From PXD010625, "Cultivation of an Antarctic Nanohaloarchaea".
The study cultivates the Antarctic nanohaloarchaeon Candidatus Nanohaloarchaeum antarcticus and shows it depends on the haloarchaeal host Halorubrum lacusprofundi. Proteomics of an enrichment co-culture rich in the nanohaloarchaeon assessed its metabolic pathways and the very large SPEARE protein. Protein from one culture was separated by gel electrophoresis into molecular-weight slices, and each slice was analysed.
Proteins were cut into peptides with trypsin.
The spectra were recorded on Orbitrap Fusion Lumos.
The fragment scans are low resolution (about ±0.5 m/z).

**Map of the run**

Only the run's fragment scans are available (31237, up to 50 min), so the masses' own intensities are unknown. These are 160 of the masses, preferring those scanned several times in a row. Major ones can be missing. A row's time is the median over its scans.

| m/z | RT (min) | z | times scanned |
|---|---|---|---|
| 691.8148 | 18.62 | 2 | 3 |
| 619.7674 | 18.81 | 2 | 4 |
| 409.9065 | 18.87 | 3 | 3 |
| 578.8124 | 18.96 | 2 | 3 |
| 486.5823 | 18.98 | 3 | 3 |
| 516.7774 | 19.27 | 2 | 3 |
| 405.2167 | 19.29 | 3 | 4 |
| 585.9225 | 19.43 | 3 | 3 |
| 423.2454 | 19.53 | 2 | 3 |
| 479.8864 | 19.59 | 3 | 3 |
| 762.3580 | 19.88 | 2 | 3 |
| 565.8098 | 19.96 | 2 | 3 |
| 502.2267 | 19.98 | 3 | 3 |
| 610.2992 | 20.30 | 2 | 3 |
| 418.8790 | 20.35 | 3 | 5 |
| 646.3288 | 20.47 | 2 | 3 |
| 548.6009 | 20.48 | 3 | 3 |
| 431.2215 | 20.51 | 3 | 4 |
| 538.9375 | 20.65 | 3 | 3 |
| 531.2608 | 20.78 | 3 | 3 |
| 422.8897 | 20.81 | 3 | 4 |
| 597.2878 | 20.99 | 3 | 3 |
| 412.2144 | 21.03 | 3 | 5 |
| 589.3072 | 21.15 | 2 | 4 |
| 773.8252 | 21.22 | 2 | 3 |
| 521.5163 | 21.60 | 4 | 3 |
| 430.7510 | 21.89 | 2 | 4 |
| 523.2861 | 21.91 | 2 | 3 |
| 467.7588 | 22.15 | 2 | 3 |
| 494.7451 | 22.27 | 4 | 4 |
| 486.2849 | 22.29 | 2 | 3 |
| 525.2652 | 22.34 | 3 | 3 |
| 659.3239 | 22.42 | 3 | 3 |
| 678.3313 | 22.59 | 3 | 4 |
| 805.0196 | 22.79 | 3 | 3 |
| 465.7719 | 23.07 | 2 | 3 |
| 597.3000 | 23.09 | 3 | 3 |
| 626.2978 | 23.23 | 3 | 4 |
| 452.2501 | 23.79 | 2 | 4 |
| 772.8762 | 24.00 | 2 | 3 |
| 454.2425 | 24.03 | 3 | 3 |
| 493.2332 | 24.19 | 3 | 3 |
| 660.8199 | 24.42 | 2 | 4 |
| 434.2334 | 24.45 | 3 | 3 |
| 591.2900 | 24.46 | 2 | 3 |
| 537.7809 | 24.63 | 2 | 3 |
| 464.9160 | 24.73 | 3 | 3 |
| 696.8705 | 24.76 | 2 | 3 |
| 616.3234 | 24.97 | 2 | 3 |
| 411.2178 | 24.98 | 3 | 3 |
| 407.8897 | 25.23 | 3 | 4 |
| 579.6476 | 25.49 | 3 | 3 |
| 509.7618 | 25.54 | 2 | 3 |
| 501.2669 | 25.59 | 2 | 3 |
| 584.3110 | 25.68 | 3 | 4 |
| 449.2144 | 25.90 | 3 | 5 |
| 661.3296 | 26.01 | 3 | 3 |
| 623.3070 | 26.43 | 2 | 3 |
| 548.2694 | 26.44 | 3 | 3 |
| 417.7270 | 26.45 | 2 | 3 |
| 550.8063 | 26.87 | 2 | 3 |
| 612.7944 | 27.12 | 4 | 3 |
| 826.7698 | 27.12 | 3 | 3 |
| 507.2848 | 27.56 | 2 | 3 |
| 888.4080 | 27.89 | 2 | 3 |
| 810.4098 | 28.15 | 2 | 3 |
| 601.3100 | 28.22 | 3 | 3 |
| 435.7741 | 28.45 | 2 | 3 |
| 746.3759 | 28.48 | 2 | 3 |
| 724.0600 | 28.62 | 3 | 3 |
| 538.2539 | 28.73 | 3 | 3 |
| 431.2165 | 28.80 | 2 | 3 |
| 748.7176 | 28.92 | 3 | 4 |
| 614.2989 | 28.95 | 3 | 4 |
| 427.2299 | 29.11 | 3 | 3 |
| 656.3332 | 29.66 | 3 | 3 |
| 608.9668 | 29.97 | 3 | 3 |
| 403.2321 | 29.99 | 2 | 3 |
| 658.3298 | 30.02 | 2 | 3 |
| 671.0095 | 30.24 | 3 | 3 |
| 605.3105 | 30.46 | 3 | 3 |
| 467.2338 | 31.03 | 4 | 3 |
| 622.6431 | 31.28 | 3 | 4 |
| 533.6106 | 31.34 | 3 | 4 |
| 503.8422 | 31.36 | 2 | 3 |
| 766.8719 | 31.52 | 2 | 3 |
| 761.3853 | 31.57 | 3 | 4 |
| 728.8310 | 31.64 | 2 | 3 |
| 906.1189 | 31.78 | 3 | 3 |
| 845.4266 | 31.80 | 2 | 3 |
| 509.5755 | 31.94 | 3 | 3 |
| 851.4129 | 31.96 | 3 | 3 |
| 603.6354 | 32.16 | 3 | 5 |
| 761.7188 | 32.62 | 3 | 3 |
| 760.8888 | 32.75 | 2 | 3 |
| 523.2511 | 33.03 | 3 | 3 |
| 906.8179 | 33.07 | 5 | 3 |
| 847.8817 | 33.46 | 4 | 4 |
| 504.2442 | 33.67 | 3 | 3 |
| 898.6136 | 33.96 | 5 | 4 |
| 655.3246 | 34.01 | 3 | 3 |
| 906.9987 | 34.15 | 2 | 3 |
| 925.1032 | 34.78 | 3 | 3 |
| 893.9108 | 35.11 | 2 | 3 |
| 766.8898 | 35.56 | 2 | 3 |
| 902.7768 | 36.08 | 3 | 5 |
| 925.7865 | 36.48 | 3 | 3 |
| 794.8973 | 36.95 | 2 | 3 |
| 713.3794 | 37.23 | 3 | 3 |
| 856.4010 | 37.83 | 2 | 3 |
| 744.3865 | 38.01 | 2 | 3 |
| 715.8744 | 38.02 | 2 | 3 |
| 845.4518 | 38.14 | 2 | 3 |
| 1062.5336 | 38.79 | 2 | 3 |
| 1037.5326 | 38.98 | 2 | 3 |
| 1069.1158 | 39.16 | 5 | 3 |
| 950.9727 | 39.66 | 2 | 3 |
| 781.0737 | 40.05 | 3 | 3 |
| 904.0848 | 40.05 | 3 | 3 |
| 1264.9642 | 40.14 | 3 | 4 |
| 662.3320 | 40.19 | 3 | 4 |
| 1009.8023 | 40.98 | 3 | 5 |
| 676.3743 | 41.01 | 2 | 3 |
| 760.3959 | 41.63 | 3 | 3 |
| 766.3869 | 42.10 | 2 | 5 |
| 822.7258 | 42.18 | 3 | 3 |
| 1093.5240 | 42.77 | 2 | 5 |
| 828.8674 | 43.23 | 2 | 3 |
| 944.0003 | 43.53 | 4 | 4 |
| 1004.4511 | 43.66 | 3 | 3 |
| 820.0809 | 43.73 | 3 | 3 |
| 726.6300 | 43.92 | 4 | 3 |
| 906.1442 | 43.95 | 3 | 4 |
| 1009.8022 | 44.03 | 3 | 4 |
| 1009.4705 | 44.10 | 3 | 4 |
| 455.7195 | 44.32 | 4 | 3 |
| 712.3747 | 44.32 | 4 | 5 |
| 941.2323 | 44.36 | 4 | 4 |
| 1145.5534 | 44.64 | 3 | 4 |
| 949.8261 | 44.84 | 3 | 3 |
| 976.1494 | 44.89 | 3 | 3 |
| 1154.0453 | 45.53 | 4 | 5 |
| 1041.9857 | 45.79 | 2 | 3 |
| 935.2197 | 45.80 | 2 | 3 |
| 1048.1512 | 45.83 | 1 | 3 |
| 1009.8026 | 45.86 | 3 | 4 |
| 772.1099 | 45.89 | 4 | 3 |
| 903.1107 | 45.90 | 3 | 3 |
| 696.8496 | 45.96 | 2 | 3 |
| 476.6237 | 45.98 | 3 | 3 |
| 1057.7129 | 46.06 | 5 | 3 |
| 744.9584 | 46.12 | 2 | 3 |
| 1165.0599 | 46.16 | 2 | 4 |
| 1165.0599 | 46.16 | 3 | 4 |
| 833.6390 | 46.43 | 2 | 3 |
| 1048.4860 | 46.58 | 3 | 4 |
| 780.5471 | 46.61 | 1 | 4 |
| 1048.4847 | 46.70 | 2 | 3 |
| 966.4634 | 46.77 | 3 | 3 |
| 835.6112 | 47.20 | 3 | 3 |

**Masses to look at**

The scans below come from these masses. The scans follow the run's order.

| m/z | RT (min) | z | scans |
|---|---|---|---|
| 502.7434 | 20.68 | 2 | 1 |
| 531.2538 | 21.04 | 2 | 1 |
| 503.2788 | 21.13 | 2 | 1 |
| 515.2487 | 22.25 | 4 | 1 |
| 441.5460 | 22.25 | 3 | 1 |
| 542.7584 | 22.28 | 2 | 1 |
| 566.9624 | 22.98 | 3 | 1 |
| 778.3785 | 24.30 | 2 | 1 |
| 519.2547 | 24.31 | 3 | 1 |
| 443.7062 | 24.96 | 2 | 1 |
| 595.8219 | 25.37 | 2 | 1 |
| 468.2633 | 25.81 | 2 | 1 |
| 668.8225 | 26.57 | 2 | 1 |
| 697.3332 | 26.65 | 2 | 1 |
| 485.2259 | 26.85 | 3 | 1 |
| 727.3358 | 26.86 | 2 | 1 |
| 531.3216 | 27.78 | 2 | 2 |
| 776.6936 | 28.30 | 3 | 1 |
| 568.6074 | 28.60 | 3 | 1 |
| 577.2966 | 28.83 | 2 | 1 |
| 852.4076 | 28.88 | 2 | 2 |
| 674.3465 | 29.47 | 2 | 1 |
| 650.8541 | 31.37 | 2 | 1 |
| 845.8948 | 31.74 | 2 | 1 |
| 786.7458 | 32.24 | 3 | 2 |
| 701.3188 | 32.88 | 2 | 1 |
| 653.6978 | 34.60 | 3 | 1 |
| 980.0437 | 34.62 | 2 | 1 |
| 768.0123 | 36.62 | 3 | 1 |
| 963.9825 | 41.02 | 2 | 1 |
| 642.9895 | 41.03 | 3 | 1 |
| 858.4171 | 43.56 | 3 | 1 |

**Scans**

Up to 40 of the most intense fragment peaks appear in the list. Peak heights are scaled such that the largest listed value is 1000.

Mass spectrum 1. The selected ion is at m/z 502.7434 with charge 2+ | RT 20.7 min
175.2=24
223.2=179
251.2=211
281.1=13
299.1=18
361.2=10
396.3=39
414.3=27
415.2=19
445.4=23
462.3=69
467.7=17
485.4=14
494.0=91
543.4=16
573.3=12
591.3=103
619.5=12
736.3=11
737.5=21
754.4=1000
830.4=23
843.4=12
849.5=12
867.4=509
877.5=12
Interpreted peaks:
* 175.2 = y1 +R
* 361.2 = y3 +GE
* 462.3 = y4 +T
* 591.3 = y5 +E
* 754.4 = y6 +Y
* 867.4 = y7 +L
* 251.2 = b2 +HL
* 414.3 = b3 +Y
* 830.4 = b7
* 573.3 = y5-H2O
* 736.3 = y6-H2O
* 737.5 = y6-NH3
* 849.5 = y7-H2O
* 396.3 = b3-H2O
* 223.2 = a2
* 494.0 = prec-H2O++
Peptide call: HLYETGER, 99%

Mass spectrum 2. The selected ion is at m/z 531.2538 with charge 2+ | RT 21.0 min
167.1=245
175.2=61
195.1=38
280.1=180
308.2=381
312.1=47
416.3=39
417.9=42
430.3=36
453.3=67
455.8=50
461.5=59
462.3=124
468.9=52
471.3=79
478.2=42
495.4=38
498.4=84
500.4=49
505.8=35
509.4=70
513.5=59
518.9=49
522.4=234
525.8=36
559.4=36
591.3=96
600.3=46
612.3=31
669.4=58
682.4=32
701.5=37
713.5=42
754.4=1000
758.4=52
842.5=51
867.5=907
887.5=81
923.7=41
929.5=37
Against scan 1, the neutral mass is about 57.02 Da heavier. The peaks in common include scan 1's y1, y4, y5, y6 and y7. Moved by the same mass: scan 1's b2 to 308.2, b3 to 471.3, b7 to 887.5.
Interpreted peaks:
* 175.2 = y1 +R
* 462.3 = y4 +TGE
* 591.3 = y5 +E
* 754.4 = y6 +Y
* 867.5 = y7 +L
* 308.2 = b2 +H[Carbamidomethyl]L
* 471.3 = b3 +Y
* 600.3 = b4 +E
* 701.5 = b5 +T
* 758.4 = b6 +G
* 887.5 = b7 +E
* 453.3 = b3-H2O
* 167.1 = a1
* 280.1 = a2
* 522.4 = prec-H2O++
Peptide call: H[Carbamidomethyl]LYETGER, 70% / [Carbamidomethyl]-HLYETGER, 20%

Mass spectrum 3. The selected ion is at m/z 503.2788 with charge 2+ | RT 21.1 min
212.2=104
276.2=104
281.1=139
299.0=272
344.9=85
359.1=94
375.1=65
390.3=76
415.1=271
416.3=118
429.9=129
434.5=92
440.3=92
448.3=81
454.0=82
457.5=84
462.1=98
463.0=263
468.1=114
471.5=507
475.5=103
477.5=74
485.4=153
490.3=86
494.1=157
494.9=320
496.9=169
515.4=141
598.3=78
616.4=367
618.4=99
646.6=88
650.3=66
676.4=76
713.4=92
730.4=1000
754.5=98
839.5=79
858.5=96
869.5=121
Interpreted peaks:
* 416.3 = y3 +QLR
* 515.4 = y4 +V
* 616.4 = y5 +T
* 730.4 = y6 +N
* 858.5 = y7 +K
* 429.9 = y7++
* 276.2 = b2 +M[Oxidation]K
* 390.3 = b3 +N
* 598.3 = y5-H2O
* 713.4 = y6-NH3
Peptide call: M[Oxidation]KNTVQLR, 99%

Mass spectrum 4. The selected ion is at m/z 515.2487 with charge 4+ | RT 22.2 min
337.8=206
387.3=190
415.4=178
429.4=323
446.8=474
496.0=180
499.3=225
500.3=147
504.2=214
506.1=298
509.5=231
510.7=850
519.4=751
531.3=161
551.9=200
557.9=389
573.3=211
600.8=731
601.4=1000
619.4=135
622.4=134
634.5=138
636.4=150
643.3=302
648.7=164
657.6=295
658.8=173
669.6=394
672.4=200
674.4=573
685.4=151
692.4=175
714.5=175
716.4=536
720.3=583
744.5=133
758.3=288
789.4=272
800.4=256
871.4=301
Interpreted peaks:
* 744.5 = y8
* 600.8 = y11++ +YHR
* 669.6 = y12++ +H
* 446.8 = y12+++
* 557.9 = y15+++ +EGF
* 634.5 = y17+++ +DD
* 387.3 = b3 +RDD
* 573.3 = b5 +EG
* 720.3 = b6 +F
* 429.4 = b7++ +H
* 657.6 = b10++ +YHR
* 789.4 = b14-H2O++
* 692.4 = a6
* 519.4 = y5 or y10++
Peptide call: RDDEGFHYHRPGAGSVTR at M+1, 90%

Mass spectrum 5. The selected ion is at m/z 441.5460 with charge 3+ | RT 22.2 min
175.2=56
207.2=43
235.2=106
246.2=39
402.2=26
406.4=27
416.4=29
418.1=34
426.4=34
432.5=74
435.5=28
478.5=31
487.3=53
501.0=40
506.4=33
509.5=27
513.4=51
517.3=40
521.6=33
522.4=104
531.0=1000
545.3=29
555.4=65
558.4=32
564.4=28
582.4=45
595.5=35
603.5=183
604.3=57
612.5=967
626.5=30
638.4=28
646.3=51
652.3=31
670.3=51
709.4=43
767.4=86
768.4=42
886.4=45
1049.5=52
Interpreted peaks:
* 175.2 = y1 +R
* 426.4 = y3 +NH
* 555.4 = y4 +E
* 670.3 = y5 +D
* 487.3 = y7++ +FR
* 531.0 = y8++ +S
* 612.5 = y9++ +Y
* 506.4 = b8++
* 603.5 = y9-H2O++
* 235.2 = a2
Peptide call: VYSFRDENHR, 99%

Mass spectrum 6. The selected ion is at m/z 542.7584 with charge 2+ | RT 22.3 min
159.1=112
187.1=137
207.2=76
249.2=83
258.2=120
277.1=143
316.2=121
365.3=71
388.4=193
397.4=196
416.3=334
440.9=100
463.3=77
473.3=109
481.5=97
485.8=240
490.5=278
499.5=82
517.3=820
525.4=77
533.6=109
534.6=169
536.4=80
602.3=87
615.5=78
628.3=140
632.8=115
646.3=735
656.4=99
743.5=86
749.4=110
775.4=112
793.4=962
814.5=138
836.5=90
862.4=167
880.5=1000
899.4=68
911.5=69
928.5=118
Interpreted peaks: none
Peptide call: none found

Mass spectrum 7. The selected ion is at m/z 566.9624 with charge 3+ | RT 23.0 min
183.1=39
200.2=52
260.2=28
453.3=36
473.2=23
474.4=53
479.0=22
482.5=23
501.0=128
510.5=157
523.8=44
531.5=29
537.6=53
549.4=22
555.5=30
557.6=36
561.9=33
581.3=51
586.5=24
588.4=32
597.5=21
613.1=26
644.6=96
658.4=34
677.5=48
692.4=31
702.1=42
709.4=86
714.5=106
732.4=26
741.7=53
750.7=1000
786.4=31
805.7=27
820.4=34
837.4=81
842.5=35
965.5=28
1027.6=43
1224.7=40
Interpreted peaks:
* 714.5 = y6
* 842.5 = y7 +K
* 1027.6 = y9 +GK
* 644.6 = y11++ +ME
* 702.1 = y12++ +D
* 750.7 = y13++ +P
* 501.0 = y13+++
* 200.2 = b2 +AQ
* 183.1 = b2-NH3
Peptide call: AQPDMEGKKPEIVEK, 90%

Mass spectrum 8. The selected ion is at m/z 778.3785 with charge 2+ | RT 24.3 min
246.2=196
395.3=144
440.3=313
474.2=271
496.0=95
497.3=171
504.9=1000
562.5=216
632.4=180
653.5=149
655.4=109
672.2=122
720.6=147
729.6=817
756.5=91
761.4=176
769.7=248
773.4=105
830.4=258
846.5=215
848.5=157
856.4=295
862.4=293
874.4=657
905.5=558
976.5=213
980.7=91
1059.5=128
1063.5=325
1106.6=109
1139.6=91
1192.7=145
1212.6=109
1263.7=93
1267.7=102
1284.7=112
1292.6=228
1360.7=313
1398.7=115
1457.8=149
Interpreted peaks:
* 497.3 = y4
* 653.5 = y5 +R
* 440.3 = y7++ +PE
* 504.9 = y8++ +E
* 562.5 = y9++ +D
* 655.4 = y11++ +GE
* 1059.5 = b9
* 1284.7 = b11 +PQ
* 862.4 = y7-NH3
* 496.0 = y8-H2O++
* 1106.6 = y9-NH3
* 1292.6 = y11-NH3
* 1139.6 = b10-NH3
* 1267.7 = b11-NH3
* 769.7 = prec-H2O++
Peptide call: VFGEDEPERPQPR, 99%

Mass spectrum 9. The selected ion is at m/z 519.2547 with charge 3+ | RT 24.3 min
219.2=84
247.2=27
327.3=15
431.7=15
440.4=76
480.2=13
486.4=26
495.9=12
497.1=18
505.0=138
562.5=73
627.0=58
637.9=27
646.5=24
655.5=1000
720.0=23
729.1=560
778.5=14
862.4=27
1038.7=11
The same neutral mass as scan 8, in a different charge state and at about the same time. The peaks in common include scan 8's y7++, y8++, y9++ and y11++.
Interpreted peaks:
* 440.4 = y7++
* 505.0 = y8++ +E
* 562.5 = y9++ +D
* 627.0 = y10++ +E
* 655.5 = y11++ +G
* 729.1 = y12++ +F
* 486.4 = y12+++
* 247.2 = b2 +VF
* 862.4 = y7-NH3
* 646.5 = y11-H2O++
* 720.0 = y12-H2O++
* 219.2 = a2
Peptide call: VFGEDEPERPQPR, 99%

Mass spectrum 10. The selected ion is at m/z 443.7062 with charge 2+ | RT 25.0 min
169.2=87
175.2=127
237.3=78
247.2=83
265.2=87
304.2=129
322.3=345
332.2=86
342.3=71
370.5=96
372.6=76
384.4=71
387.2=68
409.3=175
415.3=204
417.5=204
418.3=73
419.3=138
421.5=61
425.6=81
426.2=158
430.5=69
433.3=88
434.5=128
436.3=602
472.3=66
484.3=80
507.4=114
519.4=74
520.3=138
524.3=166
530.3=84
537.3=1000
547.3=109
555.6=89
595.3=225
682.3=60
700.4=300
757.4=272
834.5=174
Interpreted peaks:
* 175.2 = y1 +R
* 322.3 = y2 +F
* 436.3 = y3 +N
* 537.3 = y4 +T
* 700.4 = y5 +Y
* 757.4 = y6 +G
* 304.2 = y2-H2O
* 419.3 = y3-NH3
* 519.4 = y4-H2O
* 520.3 = y4-NH3
* 682.3 = y5-H2O
* 169.2 = b2-H2O
* 332.2 = b3-H2O
* 433.3 = b4-H2O
* 547.3 = b5-H2O
Peptide call: EGYTNFR, 99%

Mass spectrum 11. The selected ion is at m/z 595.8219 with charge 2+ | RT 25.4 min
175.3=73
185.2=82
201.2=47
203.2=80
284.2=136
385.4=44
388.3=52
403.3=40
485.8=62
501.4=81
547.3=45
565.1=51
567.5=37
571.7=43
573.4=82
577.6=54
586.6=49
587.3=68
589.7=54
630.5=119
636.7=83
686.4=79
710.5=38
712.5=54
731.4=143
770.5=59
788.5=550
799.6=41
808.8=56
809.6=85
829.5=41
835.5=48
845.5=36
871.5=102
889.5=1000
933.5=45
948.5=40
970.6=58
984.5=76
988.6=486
Interpreted peaks:
* 388.3 = y3 +VNR
* 501.4 = y4 +I
* 630.5 = y5 +E
* 731.4 = y6 +T
* 788.5 = y7 +G
* 889.5 = y8 +T
* 988.6 = y9 +V
* 203.2 = b2 +TT
* 403.3 = b4 +VT
* 770.5 = y7-H2O
* 871.5 = y8-H2O
* 970.6 = y9-H2O
* 185.2 = b2-H2O
* 284.2 = b3-H2O
* 385.4 = b4-H2O
Peptide call: TTVTGTEIVNR, 99%

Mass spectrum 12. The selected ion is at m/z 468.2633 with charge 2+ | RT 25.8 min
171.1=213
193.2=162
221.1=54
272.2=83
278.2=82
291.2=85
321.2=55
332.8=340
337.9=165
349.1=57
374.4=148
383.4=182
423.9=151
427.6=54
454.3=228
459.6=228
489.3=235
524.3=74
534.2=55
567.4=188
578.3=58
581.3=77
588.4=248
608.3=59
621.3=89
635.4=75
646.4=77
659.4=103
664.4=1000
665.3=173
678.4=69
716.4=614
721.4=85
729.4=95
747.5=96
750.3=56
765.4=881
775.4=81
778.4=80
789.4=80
Interpreted peaks:
* 291.2 = y3 +GSK
* 454.3 = y4 +Y
* 567.4 = y5 +L
* 664.4 = y6 +P
* 332.8 = y6++
* 765.4 = y7 +T
* 383.4 = y7++
* 171.1 = b2 +AV
* 272.2 = b3 +T
* 789.4 = b8
* 646.4 = y6-H2O
* 747.5 = y7-H2O
* 374.4 = y7-H2O++
* 423.9 = y8-H2O++
* 459.6 = prec-H2O++
* 665.3 = y6 isotope
Peptide call: AVTPLYGSK, 95%

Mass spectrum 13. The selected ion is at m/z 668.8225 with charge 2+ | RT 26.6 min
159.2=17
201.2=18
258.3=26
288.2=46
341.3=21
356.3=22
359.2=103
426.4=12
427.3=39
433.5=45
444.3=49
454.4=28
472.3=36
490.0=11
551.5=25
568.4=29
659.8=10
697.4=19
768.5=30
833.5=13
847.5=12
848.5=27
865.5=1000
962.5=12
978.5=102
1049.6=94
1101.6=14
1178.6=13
Interpreted peaks:
* 568.4 = y4
* 697.4 = y5 +E
* 768.5 = y6 +A
* 865.5 = y7 +P
* 433.5 = y7++
* 978.5 = y8 +L
* 1049.6 = y9 +A
* 159.2 = b2 +TG
* 288.2 = b3 +E
* 359.2 = b4 +A
* 472.3 = b5 +L
* 847.5 = y7-H2O
* 848.5 = y7-NH3
* 341.3 = b4-H2O
* 454.4 = b5-H2O
* 444.3 = a5
Peptide call: TGEALPAETYER, 99%

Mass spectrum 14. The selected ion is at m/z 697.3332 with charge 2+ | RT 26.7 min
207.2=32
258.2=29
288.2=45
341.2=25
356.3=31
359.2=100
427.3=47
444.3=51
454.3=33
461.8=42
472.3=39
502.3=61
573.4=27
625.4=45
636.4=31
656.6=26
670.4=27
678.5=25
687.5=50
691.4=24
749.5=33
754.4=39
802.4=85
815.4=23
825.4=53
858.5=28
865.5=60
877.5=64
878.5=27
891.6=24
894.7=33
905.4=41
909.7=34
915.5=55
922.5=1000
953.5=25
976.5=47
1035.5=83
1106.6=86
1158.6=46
Compared with scan 13, this peptide measures about 57.02 Da heavier. The peaks in common include that scan's b3, b4 and b5. Shifted by that mass, divided by the ion's charge: scan 13's y4 to 625.4, y5 to 754.4, y6 to 825.4, y7 to 922.5, y7++ to 461.8.
Interpreted peaks:
* 625.4 = y4
* 754.4 = y5 +E
* 825.4 = y6 +A
* 922.5 = y7 +P
* 461.8 = y7++
* 1035.5 = y8 +L
* 1106.6 = y9 +A
* 288.2 = b3 +TGE
* 359.2 = b4 +A
* 472.3 = b5 +L
* 905.4 = y7-NH3
* 341.2 = b4-H2O
* 454.3 = b5-H2O
* 444.3 = a5
Peptide call: TGEALPAETYE[Carbamidomethyl]R, 60% / TGEALPAE[Carbamidomethyl]TYER, 10%

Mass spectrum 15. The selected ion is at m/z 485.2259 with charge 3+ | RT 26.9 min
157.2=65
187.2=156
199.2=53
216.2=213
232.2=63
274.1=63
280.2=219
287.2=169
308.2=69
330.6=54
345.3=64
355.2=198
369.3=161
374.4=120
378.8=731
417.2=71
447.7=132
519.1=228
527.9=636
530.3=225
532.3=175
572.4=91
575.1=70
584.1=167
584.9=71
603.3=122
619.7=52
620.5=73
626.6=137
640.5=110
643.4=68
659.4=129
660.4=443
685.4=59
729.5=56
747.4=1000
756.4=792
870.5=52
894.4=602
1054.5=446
Interpreted peaks:
* 232.2 = y2 +GR
* 369.3 = y3 +H
* 532.3 = y4 +Y
* 603.3 = y5 +A
* 660.4 = y6 +G
* 330.6 = y6++
* 747.4 = y7 +S
* 374.4 = y7++
* 894.4 = y8 +F
* 447.7 = y8++
* 1054.5 = y9 +C[Carbamidomethyl]
* 527.9 = y9++
* 584.1 = y10++ +I
* 619.7 = y11++ +A
* 216.2 = b2 +TN
* 287.2 = b3 +A
* 640.5 = b12++
* 157.2 = y1-H2O
* 643.4 = y6-NH3
* 729.5 = y7-H2O
* 199.2 = b2-NH3
* 345.3 = b6-H2O++
* 417.2 = b8-H2O++
Peptide call: TNAIC[Carbamidomethyl]FSGAYHGR, 99%

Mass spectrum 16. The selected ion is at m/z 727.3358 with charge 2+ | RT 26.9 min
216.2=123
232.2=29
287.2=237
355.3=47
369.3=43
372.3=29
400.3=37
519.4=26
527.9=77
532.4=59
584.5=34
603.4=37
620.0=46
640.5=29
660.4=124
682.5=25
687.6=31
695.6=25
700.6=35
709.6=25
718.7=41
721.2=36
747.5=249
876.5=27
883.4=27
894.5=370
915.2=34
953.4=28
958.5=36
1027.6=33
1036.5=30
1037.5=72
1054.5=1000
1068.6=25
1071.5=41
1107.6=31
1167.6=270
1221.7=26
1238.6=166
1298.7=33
Same neutral mass as scan 15, in a different charge state and at about the same time. Recurring here: that scan's y5, y6, y7, y8, y9, y9++, y10++ and y11++.
Interpreted peaks:
* 232.2 = y2 +GR
* 369.3 = y3 +H
* 603.4 = y5 +AY
* 660.4 = y6 +G
* 747.5 = y7 +S
* 894.5 = y8 +F
* 1054.5 = y9 +C[Carbamidomethyl]
* 527.9 = y9++
* 1167.6 = y10 +I
* 584.5 = y10++
* 1238.6 = y11 +A
* 620.0 = y11++
* 216.2 = b2 +TN
* 287.2 = b3 +A
* 400.3 = b4 +I
* 876.5 = y8-H2O
* 1036.5 = y9-H2O
* 1037.5 = y9-NH3
* 1221.7 = y11-NH3
* 1068.6 = b10-NH3
* 372.3 = a4
Peptide call: TNAIC[Carbamidomethyl]FSGAYHGR, 99%

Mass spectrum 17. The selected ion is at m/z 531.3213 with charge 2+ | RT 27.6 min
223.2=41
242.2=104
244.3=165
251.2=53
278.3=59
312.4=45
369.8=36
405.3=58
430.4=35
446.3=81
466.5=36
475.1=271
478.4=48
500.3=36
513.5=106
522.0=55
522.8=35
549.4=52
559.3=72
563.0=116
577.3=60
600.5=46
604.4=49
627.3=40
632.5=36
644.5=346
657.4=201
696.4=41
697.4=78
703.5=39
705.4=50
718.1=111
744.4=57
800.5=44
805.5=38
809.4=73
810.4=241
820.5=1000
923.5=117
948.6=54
Interpreted peaks:
* 244.3 = y2 +PK
* 430.4 = y4 +SV
* 600.5 = y6 +GI
* 657.4 = y7 +G
* 820.5 = y8 +Y
* 948.6 = y9 +K
* 475.1 = y9++
* 242.2 = b2 +LK
* 405.3 = b3 +Y
* 632.5 = b6 +GGI
* 800.5 = b8-H2O
Peptide call: LKYGGISVPK, 95%

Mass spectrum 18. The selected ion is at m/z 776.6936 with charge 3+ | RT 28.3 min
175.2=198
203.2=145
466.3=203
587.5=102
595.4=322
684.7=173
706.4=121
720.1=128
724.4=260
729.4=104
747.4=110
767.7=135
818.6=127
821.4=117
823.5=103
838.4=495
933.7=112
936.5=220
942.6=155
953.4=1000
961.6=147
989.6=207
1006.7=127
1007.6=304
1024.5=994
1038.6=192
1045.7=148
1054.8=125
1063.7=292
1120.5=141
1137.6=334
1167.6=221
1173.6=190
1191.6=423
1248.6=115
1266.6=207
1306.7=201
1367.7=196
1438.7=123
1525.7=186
Interpreted peaks:
* 175.2 = y1 +R
* 466.3 = y3 +YQ
* 595.4 = y4 +E
* 724.4 = y5 +E
* 838.4 = y6 +N
* 953.4 = y7 +D
* 1024.5 = y8 +A
* 1137.6 = y9 +L
* 1266.6 = y10 +E
* 1367.7 = y11 +T
* 684.7 = y11++
* 1438.7 = y12 +A
* 720.1 = y12++
* 1525.7 = y13 +S
* 942.6 = y16++ +TEK
* 1063.7 = y18++ +LE
* 203.2 = b2 +AM
* 961.6 = b9
* 1191.6 = b11 +TE
* 706.4 = y5-H2O
* 821.4 = y6-NH3
* 936.5 = y7-NH3
* 1248.6 = y10-H2O
* 818.6 = y14-H2O++
* 1054.8 = y18-H2O++
* 1173.6 = b11-H2O
* 587.5 = b11-H2O++
Peptide call: AMLETEKSATELADNEEYQR, 99%

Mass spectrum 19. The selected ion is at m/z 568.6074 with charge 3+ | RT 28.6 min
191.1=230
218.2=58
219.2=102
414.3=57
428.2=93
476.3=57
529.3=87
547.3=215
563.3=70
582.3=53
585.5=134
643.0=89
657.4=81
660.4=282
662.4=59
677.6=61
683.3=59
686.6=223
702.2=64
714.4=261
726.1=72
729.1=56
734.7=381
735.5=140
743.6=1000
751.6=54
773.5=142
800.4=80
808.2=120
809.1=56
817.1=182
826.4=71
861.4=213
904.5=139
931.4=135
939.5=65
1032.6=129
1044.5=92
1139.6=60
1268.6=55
Interpreted peaks:
* 218.2 = y2 +AK
* 476.3 = y4 +EE
* 547.3 = y5 +A
* 660.4 = y6 +L
* 773.5 = y7 +L
* 904.5 = y8 +M
* 1032.6 = y9 +Q
* 585.5 = y10++ +H
* 643.0 = y11++ +D
* 686.6 = y12++ +S
* 743.6 = y13++ +N
* 817.1 = y14++ +F
* 219.2 = b2 +AF
* 800.4 = b7
* 931.4 = b8 +M
* 1044.5 = b9 +L
* 529.3 = y5-H2O
* 1139.6 = b10-H2O
* 191.1 = a2
Peptide call: AFNSDHQMLLAEEAK, 99%

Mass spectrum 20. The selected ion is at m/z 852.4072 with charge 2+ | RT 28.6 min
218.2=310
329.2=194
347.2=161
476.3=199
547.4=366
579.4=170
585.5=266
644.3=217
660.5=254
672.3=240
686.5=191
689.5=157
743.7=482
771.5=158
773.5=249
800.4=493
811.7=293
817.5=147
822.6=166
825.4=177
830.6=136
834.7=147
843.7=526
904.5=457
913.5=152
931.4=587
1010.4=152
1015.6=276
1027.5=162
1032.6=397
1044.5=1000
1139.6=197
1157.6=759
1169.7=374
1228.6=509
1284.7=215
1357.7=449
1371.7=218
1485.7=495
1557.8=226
The same neutral mass as scan 19, at another charge and at about the same time. Shared peaks include that scan's y5, y6, y7, y8, y9, y10++, y12++ and y13++.
Interpreted peaks:
* 218.2 = y2 +AK
* 347.2 = y3 +E
* 476.3 = y4 +E
* 547.4 = y5 +A
* 660.5 = y6 +L
* 773.5 = y7 +L
* 904.5 = y8 +M
* 1032.6 = y9 +Q
* 1169.7 = y10 +H
* 585.5 = y10++
* 1284.7 = y11 +D
* 1371.7 = y12 +S
* 686.5 = y12++
* 1485.7 = y13 +N
* 743.7 = y13++
* 672.3 = b6
* 800.4 = b7 +Q
* 931.4 = b8 +M
* 1044.5 = b9 +L
* 1157.6 = b10 +L
* 579.4 = b10++
* 1228.6 = b11 +A
* 1357.7 = b12 +E
* 1557.8 = b14 +EA
* 329.2 = y3-H2O
* 1015.6 = y9-NH3
* 913.5 = b8-H2O
* 1027.5 = b9-NH3
* 1139.6 = b10-H2O
* 644.3 = a6
* 843.7 = prec-H2O++
Peptide call: AFNSDHQMLLAEEAK, 99%

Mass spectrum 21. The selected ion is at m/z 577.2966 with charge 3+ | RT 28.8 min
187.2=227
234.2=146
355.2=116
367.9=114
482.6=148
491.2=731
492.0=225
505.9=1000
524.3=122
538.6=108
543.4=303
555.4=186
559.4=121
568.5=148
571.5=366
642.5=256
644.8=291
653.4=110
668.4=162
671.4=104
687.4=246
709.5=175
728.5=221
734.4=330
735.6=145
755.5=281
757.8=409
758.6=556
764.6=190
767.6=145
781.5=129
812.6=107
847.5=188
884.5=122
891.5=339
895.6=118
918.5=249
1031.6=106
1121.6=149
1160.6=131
Interpreted peaks:
* 734.4 = y5
* 367.9 = y5++
* 847.5 = y6 +L
* 918.5 = y7 +A
* 1031.6 = y8 +I
* 1160.6 = y9 +E
* 644.8 = y10++ +K
* 709.5 = y11++ +E
* 757.8 = y12++ +P
* 505.9 = y12+++
* 728.5 = b12++
* 187.2 = a2
* 735.6 = y5 isotope
Peptide call: DVPEKEIALYC[Carbamidomethyl]HVR at M+1, 99%

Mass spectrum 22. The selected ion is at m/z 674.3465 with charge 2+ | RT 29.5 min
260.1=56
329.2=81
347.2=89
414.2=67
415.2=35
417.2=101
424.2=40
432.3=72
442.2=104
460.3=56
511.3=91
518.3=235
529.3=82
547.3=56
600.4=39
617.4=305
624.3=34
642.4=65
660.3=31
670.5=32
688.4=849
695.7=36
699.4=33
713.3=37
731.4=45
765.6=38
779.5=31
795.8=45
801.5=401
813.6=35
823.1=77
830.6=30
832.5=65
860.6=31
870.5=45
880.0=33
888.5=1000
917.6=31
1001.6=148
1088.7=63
Interpreted peaks:
* 417.2 = y5
* 518.3 = y6 +T
* 617.4 = y7 +V
* 688.4 = y8 +A
* 801.5 = y9 +I
* 888.5 = y10 +S
* 1001.6 = y11 +L
* 1088.7 = y12 +S
* 260.1 = b3 +SGD
* 347.2 = b4 +S
* 460.3 = b5 +L
* 547.3 = b6 +S
* 660.3 = b7 +I
* 731.4 = b8 +A
* 600.4 = y7-NH3
* 670.5 = y8-H2O
* 870.5 = y10-H2O
* 329.2 = b4-H2O
* 442.2 = b5-H2O
* 529.3 = b6-H2O
* 642.4 = b7-H2O
* 713.3 = b8-H2O
* 432.3 = a5
Peptide call: SGDSLSIAVTGAGGR, 99%

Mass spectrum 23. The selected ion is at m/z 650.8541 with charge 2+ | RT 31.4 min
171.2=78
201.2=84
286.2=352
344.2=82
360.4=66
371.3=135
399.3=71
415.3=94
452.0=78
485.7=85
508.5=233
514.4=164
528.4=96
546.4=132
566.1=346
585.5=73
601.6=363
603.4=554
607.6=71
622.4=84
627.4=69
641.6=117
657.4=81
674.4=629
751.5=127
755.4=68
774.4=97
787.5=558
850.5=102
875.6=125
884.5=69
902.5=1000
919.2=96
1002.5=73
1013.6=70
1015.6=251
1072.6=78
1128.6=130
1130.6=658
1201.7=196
Interpreted peaks:
* 360.4 = y3 +GRK
* 546.4 = y4 +W
* 603.4 = y5 +G
* 674.4 = y6 +A
* 787.5 = y7 +L
* 902.5 = y8 +D
* 452.0 = y8++
* 1015.6 = y9 +I
* 508.5 = y9++
* 1130.6 = y10 +D
* 566.1 = y10++
* 1201.7 = y11 +A
* 601.6 = y11++
* 171.2 = b2 +VA
* 286.2 = b3 +D
* 399.3 = b4 +I
* 514.4 = b5 +D
* 627.4 = b6 +L
* 755.4 = b8 +AG
* 528.4 = y4-H2O
* 585.5 = y5-H2O
* 657.4 = y6-NH3
* 884.5 = y8-H2O
* 371.3 = a4
Peptide call: VADIDLAGWGRK, 99%

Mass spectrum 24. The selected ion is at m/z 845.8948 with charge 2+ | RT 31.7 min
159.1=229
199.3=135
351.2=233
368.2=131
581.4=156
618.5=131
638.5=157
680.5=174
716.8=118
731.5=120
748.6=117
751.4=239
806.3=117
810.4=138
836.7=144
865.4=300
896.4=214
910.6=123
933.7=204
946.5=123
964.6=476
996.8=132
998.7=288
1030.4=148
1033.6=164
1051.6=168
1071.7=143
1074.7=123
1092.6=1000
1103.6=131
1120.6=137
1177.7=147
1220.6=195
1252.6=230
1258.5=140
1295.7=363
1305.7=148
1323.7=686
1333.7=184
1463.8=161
Interpreted peaks:
* 368.2 = y2 +WY
* 638.5 = b6
* 751.4 = b7 +I
* 865.4 = b8 +N
* 964.6 = b9 +V
* 1051.6 = b10 +S
* 1252.6 = b13 +SGG
* 1323.7 = b14 +A
* 351.2 = y2-NH3
* 946.5 = b9-H2O
* 1033.6 = b10-H2O
* 1120.6 = b11-H2O
* 1177.7 = b12-H2O
* 1305.7 = b14-H2O
* 1295.7 = a14
* 159.1 = Imm-W
Peptide call: HVTGQDINVSSGGAWY, 90%

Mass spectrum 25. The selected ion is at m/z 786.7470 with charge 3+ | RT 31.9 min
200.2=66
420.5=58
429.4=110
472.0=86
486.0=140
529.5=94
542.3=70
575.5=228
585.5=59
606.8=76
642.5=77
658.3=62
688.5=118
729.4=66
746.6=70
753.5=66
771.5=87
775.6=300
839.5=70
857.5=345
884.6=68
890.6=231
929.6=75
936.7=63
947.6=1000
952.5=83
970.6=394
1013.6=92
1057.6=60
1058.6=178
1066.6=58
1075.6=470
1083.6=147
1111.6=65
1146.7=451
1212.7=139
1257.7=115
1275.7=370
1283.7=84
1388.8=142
Interpreted peaks:
* 575.5 = y5
* 688.5 = y6 +I
* 775.6 = y7 +S
* 890.6 = y8 +D
* 947.6 = y9 +G
* 1075.6 = y10 +Q
* 1146.7 = y11 +A
* 1275.7 = y12 +E
* 1388.8 = y13 +L
* 200.2 = b2 +AQ
* 729.4 = b7
* 857.5 = b8 +Q
* 429.4 = b8++
* 970.6 = b9 +I
* 486.0 = b9++
* 1083.6 = b10 +L
* 542.3 = b10++
* 1212.7 = b11 +E
* 606.8 = b11++
* 1283.7 = b12 +A
* 929.6 = y9-H2O
* 1057.6 = y10-H2O
* 1058.6 = y10-NH3
* 1257.7 = y12-H2O
* 839.5 = b8-H2O
* 952.5 = b9-H2O
* 1066.6 = b10-NH3
Peptide call: AQGEKQSQILEAQGDSISTVLR, 99%

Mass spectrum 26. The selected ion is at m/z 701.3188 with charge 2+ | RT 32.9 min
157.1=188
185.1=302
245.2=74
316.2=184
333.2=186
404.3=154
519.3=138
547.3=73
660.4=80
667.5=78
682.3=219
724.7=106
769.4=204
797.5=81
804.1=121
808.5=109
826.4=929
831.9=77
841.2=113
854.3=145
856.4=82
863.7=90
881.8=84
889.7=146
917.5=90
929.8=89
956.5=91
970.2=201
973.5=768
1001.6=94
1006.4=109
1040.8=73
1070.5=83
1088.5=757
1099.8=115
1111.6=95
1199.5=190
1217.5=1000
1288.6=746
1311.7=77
Interpreted peaks:
* 333.2 = y2 +WK
* 404.3 = y3 +A
* 519.3 = y4 +D
* 682.3 = y5 +Y
* 769.4 = y6 +S
* 826.4 = y7 +G
* 973.5 = y8 +F
* 1088.5 = y9 +D
* 1217.5 = y10 +E
* 1288.6 = y11 +A
* 185.1 = b2 +IA
* 316.2 = y2-NH3
* 808.5 = y7-H2O
* 956.5 = y8-NH3
* 1070.5 = y9-H2O
* 1199.5 = y10-H2O
* 157.1 = a2
Peptide call: IAEDFGSYDAWK, 99%

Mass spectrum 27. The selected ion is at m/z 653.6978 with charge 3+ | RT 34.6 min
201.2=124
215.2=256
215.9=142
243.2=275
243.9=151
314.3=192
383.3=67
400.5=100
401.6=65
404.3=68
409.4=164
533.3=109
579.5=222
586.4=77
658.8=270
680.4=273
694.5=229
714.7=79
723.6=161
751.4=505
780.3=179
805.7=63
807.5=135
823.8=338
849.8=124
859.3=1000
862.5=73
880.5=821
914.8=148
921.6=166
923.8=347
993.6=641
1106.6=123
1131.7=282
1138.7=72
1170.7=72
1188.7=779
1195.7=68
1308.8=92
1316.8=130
Interpreted peaks:
* 409.4 = y3 +YVK
* 579.5 = y5 +GI
* 694.5 = y6 +D
* 807.5 = y7 +I
* 404.3 = y7++
* 921.6 = y8 +N
* 1131.7 = y10 +PL
* 1188.7 = y11 +G
* 1316.8 = y12 +K
* 658.8 = y12++
* 723.6 = y13++ +E
* 780.3 = y14++ +L
* 823.8 = y15++ +S
* 859.3 = y16++ +A
* 923.8 = y17++ +E
* 243.2 = b2 +LE
* 314.3 = b3 +A
* 201.2 = b4++ +S
* 1170.7 = y11-H2O
* 714.7 = y13-H2O++
* 914.8 = y17-H2O++
* 383.3 = b4-H2O
* 215.2 = a2
Peptide call: LEASLEKGPLNIDGIYVK, 99%

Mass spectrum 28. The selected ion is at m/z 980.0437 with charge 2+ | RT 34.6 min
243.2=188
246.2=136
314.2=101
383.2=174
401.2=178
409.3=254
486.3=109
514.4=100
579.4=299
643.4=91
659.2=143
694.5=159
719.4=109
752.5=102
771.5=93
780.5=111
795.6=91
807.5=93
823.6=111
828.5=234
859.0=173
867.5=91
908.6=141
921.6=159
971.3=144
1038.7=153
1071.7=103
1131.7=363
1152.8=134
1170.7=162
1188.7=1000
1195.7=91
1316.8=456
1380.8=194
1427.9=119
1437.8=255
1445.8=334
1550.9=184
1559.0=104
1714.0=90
The same neutral mass as scan 27, in a different charge state and at about the same time. The peaks in common include that scan's y7, y8, y10, y11, y12, y12++, y15++ and y16++.
Interpreted peaks:
* 246.2 = y2 +VK
* 409.3 = y3 +Y
* 579.4 = y5 +GI
* 694.5 = y6 +D
* 807.5 = y7 +I
* 921.6 = y8 +N
* 1131.7 = y10 +PL
* 1188.7 = y11 +G
* 1316.8 = y12 +K
* 659.2 = y12++
* 1445.8 = y13 +E
* 1559.0 = y14 +L
* 823.6 = y15++ +S
* 859.0 = y16++ +A
* 243.2 = b2 +LE
* 314.2 = b3 +A
* 401.2 = b4 +S
* 514.4 = b5 +L
* 643.4 = b6 +E
* 771.5 = b7 +K
* 828.5 = b8 +G
* 1038.7 = b10 +PL
* 1152.8 = b11 +N
* 1380.8 = b13 +ID
* 1437.8 = b14 +G
* 719.4 = b14++
* 1550.9 = b15 +I
* 1714.0 = b16 +Y
* 1170.7 = y11-H2O
* 1427.9 = y13-H2O
* 383.2 = b4-H2O
* 908.6 = b9-NH3
* 486.3 = a5
* 971.3 = prec-H2O++
Peptide call: LEASLEKGPLNIDGIYVK, 99%

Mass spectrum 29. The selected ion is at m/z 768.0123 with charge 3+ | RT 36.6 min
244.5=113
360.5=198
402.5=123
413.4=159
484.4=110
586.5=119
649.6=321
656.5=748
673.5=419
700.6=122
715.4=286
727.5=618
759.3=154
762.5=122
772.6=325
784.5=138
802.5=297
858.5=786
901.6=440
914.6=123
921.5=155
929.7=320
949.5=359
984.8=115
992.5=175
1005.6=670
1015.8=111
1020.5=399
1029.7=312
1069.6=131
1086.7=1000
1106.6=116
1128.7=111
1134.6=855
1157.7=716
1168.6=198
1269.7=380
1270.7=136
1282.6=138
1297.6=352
Interpreted peaks:
* 656.5 = y6
* 727.5 = y7 +A
* 858.5 = y8 +M
* 1005.6 = y9 +F
* 1168.6 = y10 +Y
* 1282.6 = y11 +N
* 715.4 = b6
* 802.5 = b7 +S
* 949.5 = b8 +F
* 1020.5 = b9 +A
* 1134.6 = b10 +N
* 1297.6 = b11 +Y
* 649.6 = b11++
* 413.4 = y4-NH3
* 784.5 = b7-H2O
* 1069.6 = b19-H2O++
* 921.5 = a8
* 992.5 = a9
* 762.5 = prec-H2O+++
Peptide call: GRWEADSFANYFMAPEDAPK, 99%

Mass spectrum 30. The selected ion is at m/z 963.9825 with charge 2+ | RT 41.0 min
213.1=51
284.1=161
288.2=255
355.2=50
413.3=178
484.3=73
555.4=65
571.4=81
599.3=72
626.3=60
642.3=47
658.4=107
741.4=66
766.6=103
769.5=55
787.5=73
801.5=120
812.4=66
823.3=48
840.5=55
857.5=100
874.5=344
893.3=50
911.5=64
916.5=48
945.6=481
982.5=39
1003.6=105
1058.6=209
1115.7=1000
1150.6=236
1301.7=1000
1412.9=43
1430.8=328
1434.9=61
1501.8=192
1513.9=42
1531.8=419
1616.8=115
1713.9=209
Interpreted peaks:
* 288.2 = y2 +LR
* 658.4 = y6
* 787.5 = y7 +E
* 874.5 = y8 +S
* 945.6 = y9 +A
* 1058.6 = y10 +L
* 1115.7 = y11 +G
* 1301.7 = y12 +W
* 1430.8 = y13 +E
* 1501.8 = y14 +A
* 1616.8 = y15 +D
* 1713.9 = y16 +P
* 893.3 = y17++ +A
* 626.3 = b7
* 812.4 = b8 +W
* 982.5 = b10 +GL
* 769.5 = y7-H2O
* 642.3 = y12-H2O++
* 1412.9 = y13-H2O
* 857.5 = y8-NH3 or y16++
Peptide call: AAAPDAEWGLASEALADLR, 99%

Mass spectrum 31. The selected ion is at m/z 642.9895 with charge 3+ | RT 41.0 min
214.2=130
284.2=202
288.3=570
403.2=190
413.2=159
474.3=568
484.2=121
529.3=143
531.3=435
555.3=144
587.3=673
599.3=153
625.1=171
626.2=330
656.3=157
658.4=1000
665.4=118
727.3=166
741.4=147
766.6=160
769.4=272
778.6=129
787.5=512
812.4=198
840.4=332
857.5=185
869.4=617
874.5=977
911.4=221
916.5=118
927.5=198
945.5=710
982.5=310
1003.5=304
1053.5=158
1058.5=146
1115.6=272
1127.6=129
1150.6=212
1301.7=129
Same neutral mass as scan 30, at another charge and at about the same time. The peaks in common include that scan's y2, y6, y7, y8, y9, y10, y11 and y12.
Interpreted peaks:
* 288.3 = y2 +LR
* 403.2 = y3 +D
* 474.3 = y4 +A
* 587.3 = y5 +L
* 658.4 = y6 +A
* 787.5 = y7 +E
* 874.5 = y8 +S
* 945.5 = y9 +A
* 1058.5 = y10 +L
* 1115.6 = y11 +G
* 1301.7 = y12 +W
* 214.2 = b3 +AAA
* 626.2 = b7
* 812.4 = b8 +W
* 869.4 = b9 +G
* 982.5 = b10 +L
* 1053.5 = b11 +A
* 727.3 = b15++
* 769.4 = y7-H2O
* 927.5 = y9-H2O
* 857.5 = y16++ or y8-NH3
Peptide call: AAAPDAEWGLASEALADLR, 99%

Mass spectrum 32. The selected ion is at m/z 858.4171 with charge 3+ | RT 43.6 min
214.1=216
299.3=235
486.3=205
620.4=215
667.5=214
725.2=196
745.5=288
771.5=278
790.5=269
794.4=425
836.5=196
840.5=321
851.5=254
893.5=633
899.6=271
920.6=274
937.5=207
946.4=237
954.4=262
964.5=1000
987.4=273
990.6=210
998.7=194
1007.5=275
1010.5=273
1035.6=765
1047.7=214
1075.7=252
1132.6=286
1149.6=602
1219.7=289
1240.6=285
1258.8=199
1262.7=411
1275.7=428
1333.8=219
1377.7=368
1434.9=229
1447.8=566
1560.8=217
Interpreted peaks:
* 794.4 = y6
* 893.5 = y7 +V
* 964.5 = y8 +A
* 1035.6 = y9 +A
* 1149.6 = y10 +N
* 1262.7 = y11 +L
* 1333.8 = y12 +A
* 667.5 = y12++
* 1434.9 = y13 +T
* 1010.5 = b11
* 620.4 = b13++ +QT
* 840.5 = b18++
* 946.4 = y8-H2O
* 1132.6 = y10-NH3
* 725.2 = a8
Peptide call: GAM[Oxidation]AEYGGTGVQTALNAAVYDLLDR at M+1, 90%

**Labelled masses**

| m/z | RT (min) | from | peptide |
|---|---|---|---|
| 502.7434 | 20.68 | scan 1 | HLYETGER |
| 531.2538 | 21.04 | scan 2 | H[Carbamidomethyl]LYETGER (site uncertain) |
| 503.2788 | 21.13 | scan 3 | M[Oxidation]KNTVQLR |
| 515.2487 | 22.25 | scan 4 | RDDEGFHYHRPGAGSVTR at M+1 |
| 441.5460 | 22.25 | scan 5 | VYSFRDENHR |
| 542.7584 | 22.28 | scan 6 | unlabelled |
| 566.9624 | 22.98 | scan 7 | AQPDMEGKKPEIVEK |
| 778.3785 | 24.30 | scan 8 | VFGEDEPERPQPR |
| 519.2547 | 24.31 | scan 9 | VFGEDEPERPQPR |
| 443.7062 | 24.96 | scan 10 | EGYTNFR |
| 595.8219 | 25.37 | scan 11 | TTVTGTEIVNR |
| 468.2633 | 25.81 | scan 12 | AVTPLYGSK |
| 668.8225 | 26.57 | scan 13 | TGEALPAETYER |
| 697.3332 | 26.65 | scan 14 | TGEALPAETYE[Carbamidomethyl]R (uncertain) |
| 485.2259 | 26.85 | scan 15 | TNAIC[Carbamidomethyl]FSGAYHGR |
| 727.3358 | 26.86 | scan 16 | TNAIC[Carbamidomethyl]FSGAYHGR |
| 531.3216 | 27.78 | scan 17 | LKYGGISVPK |
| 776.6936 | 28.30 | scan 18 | AMLETEKSATELADNEEYQR |
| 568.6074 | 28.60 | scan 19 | AFNSDHQMLLAEEAK |
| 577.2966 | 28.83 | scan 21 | DVPEKEIALYC[Carbamidomethyl]HVR at M+1 |
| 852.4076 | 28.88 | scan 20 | AFNSDHQMLLAEEAK |
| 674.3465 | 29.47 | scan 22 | SGDSLSIAVTGAGGR |
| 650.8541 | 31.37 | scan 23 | VADIDLAGWGRK |
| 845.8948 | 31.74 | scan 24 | HVTGQDINVSSGGAWY |
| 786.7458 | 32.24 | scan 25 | AQGEKQSQILEAQGDSISTVLR |
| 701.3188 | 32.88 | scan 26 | IAEDFGSYDAWK |
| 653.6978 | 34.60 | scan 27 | LEASLEKGPLNIDGIYVK |
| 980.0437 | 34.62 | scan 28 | LEASLEKGPLNIDGIYVK |
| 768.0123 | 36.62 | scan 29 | GRWEADSFANYFMAPEDAPK |
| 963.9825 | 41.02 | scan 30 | AAAPDAEWGLASEALADLR |
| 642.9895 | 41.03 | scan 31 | AAAPDAEWGLASEALADLR |
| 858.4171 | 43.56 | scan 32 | GAM[Oxidation]AEYGGTGVQTALNAAVYDLLDR at M+1 |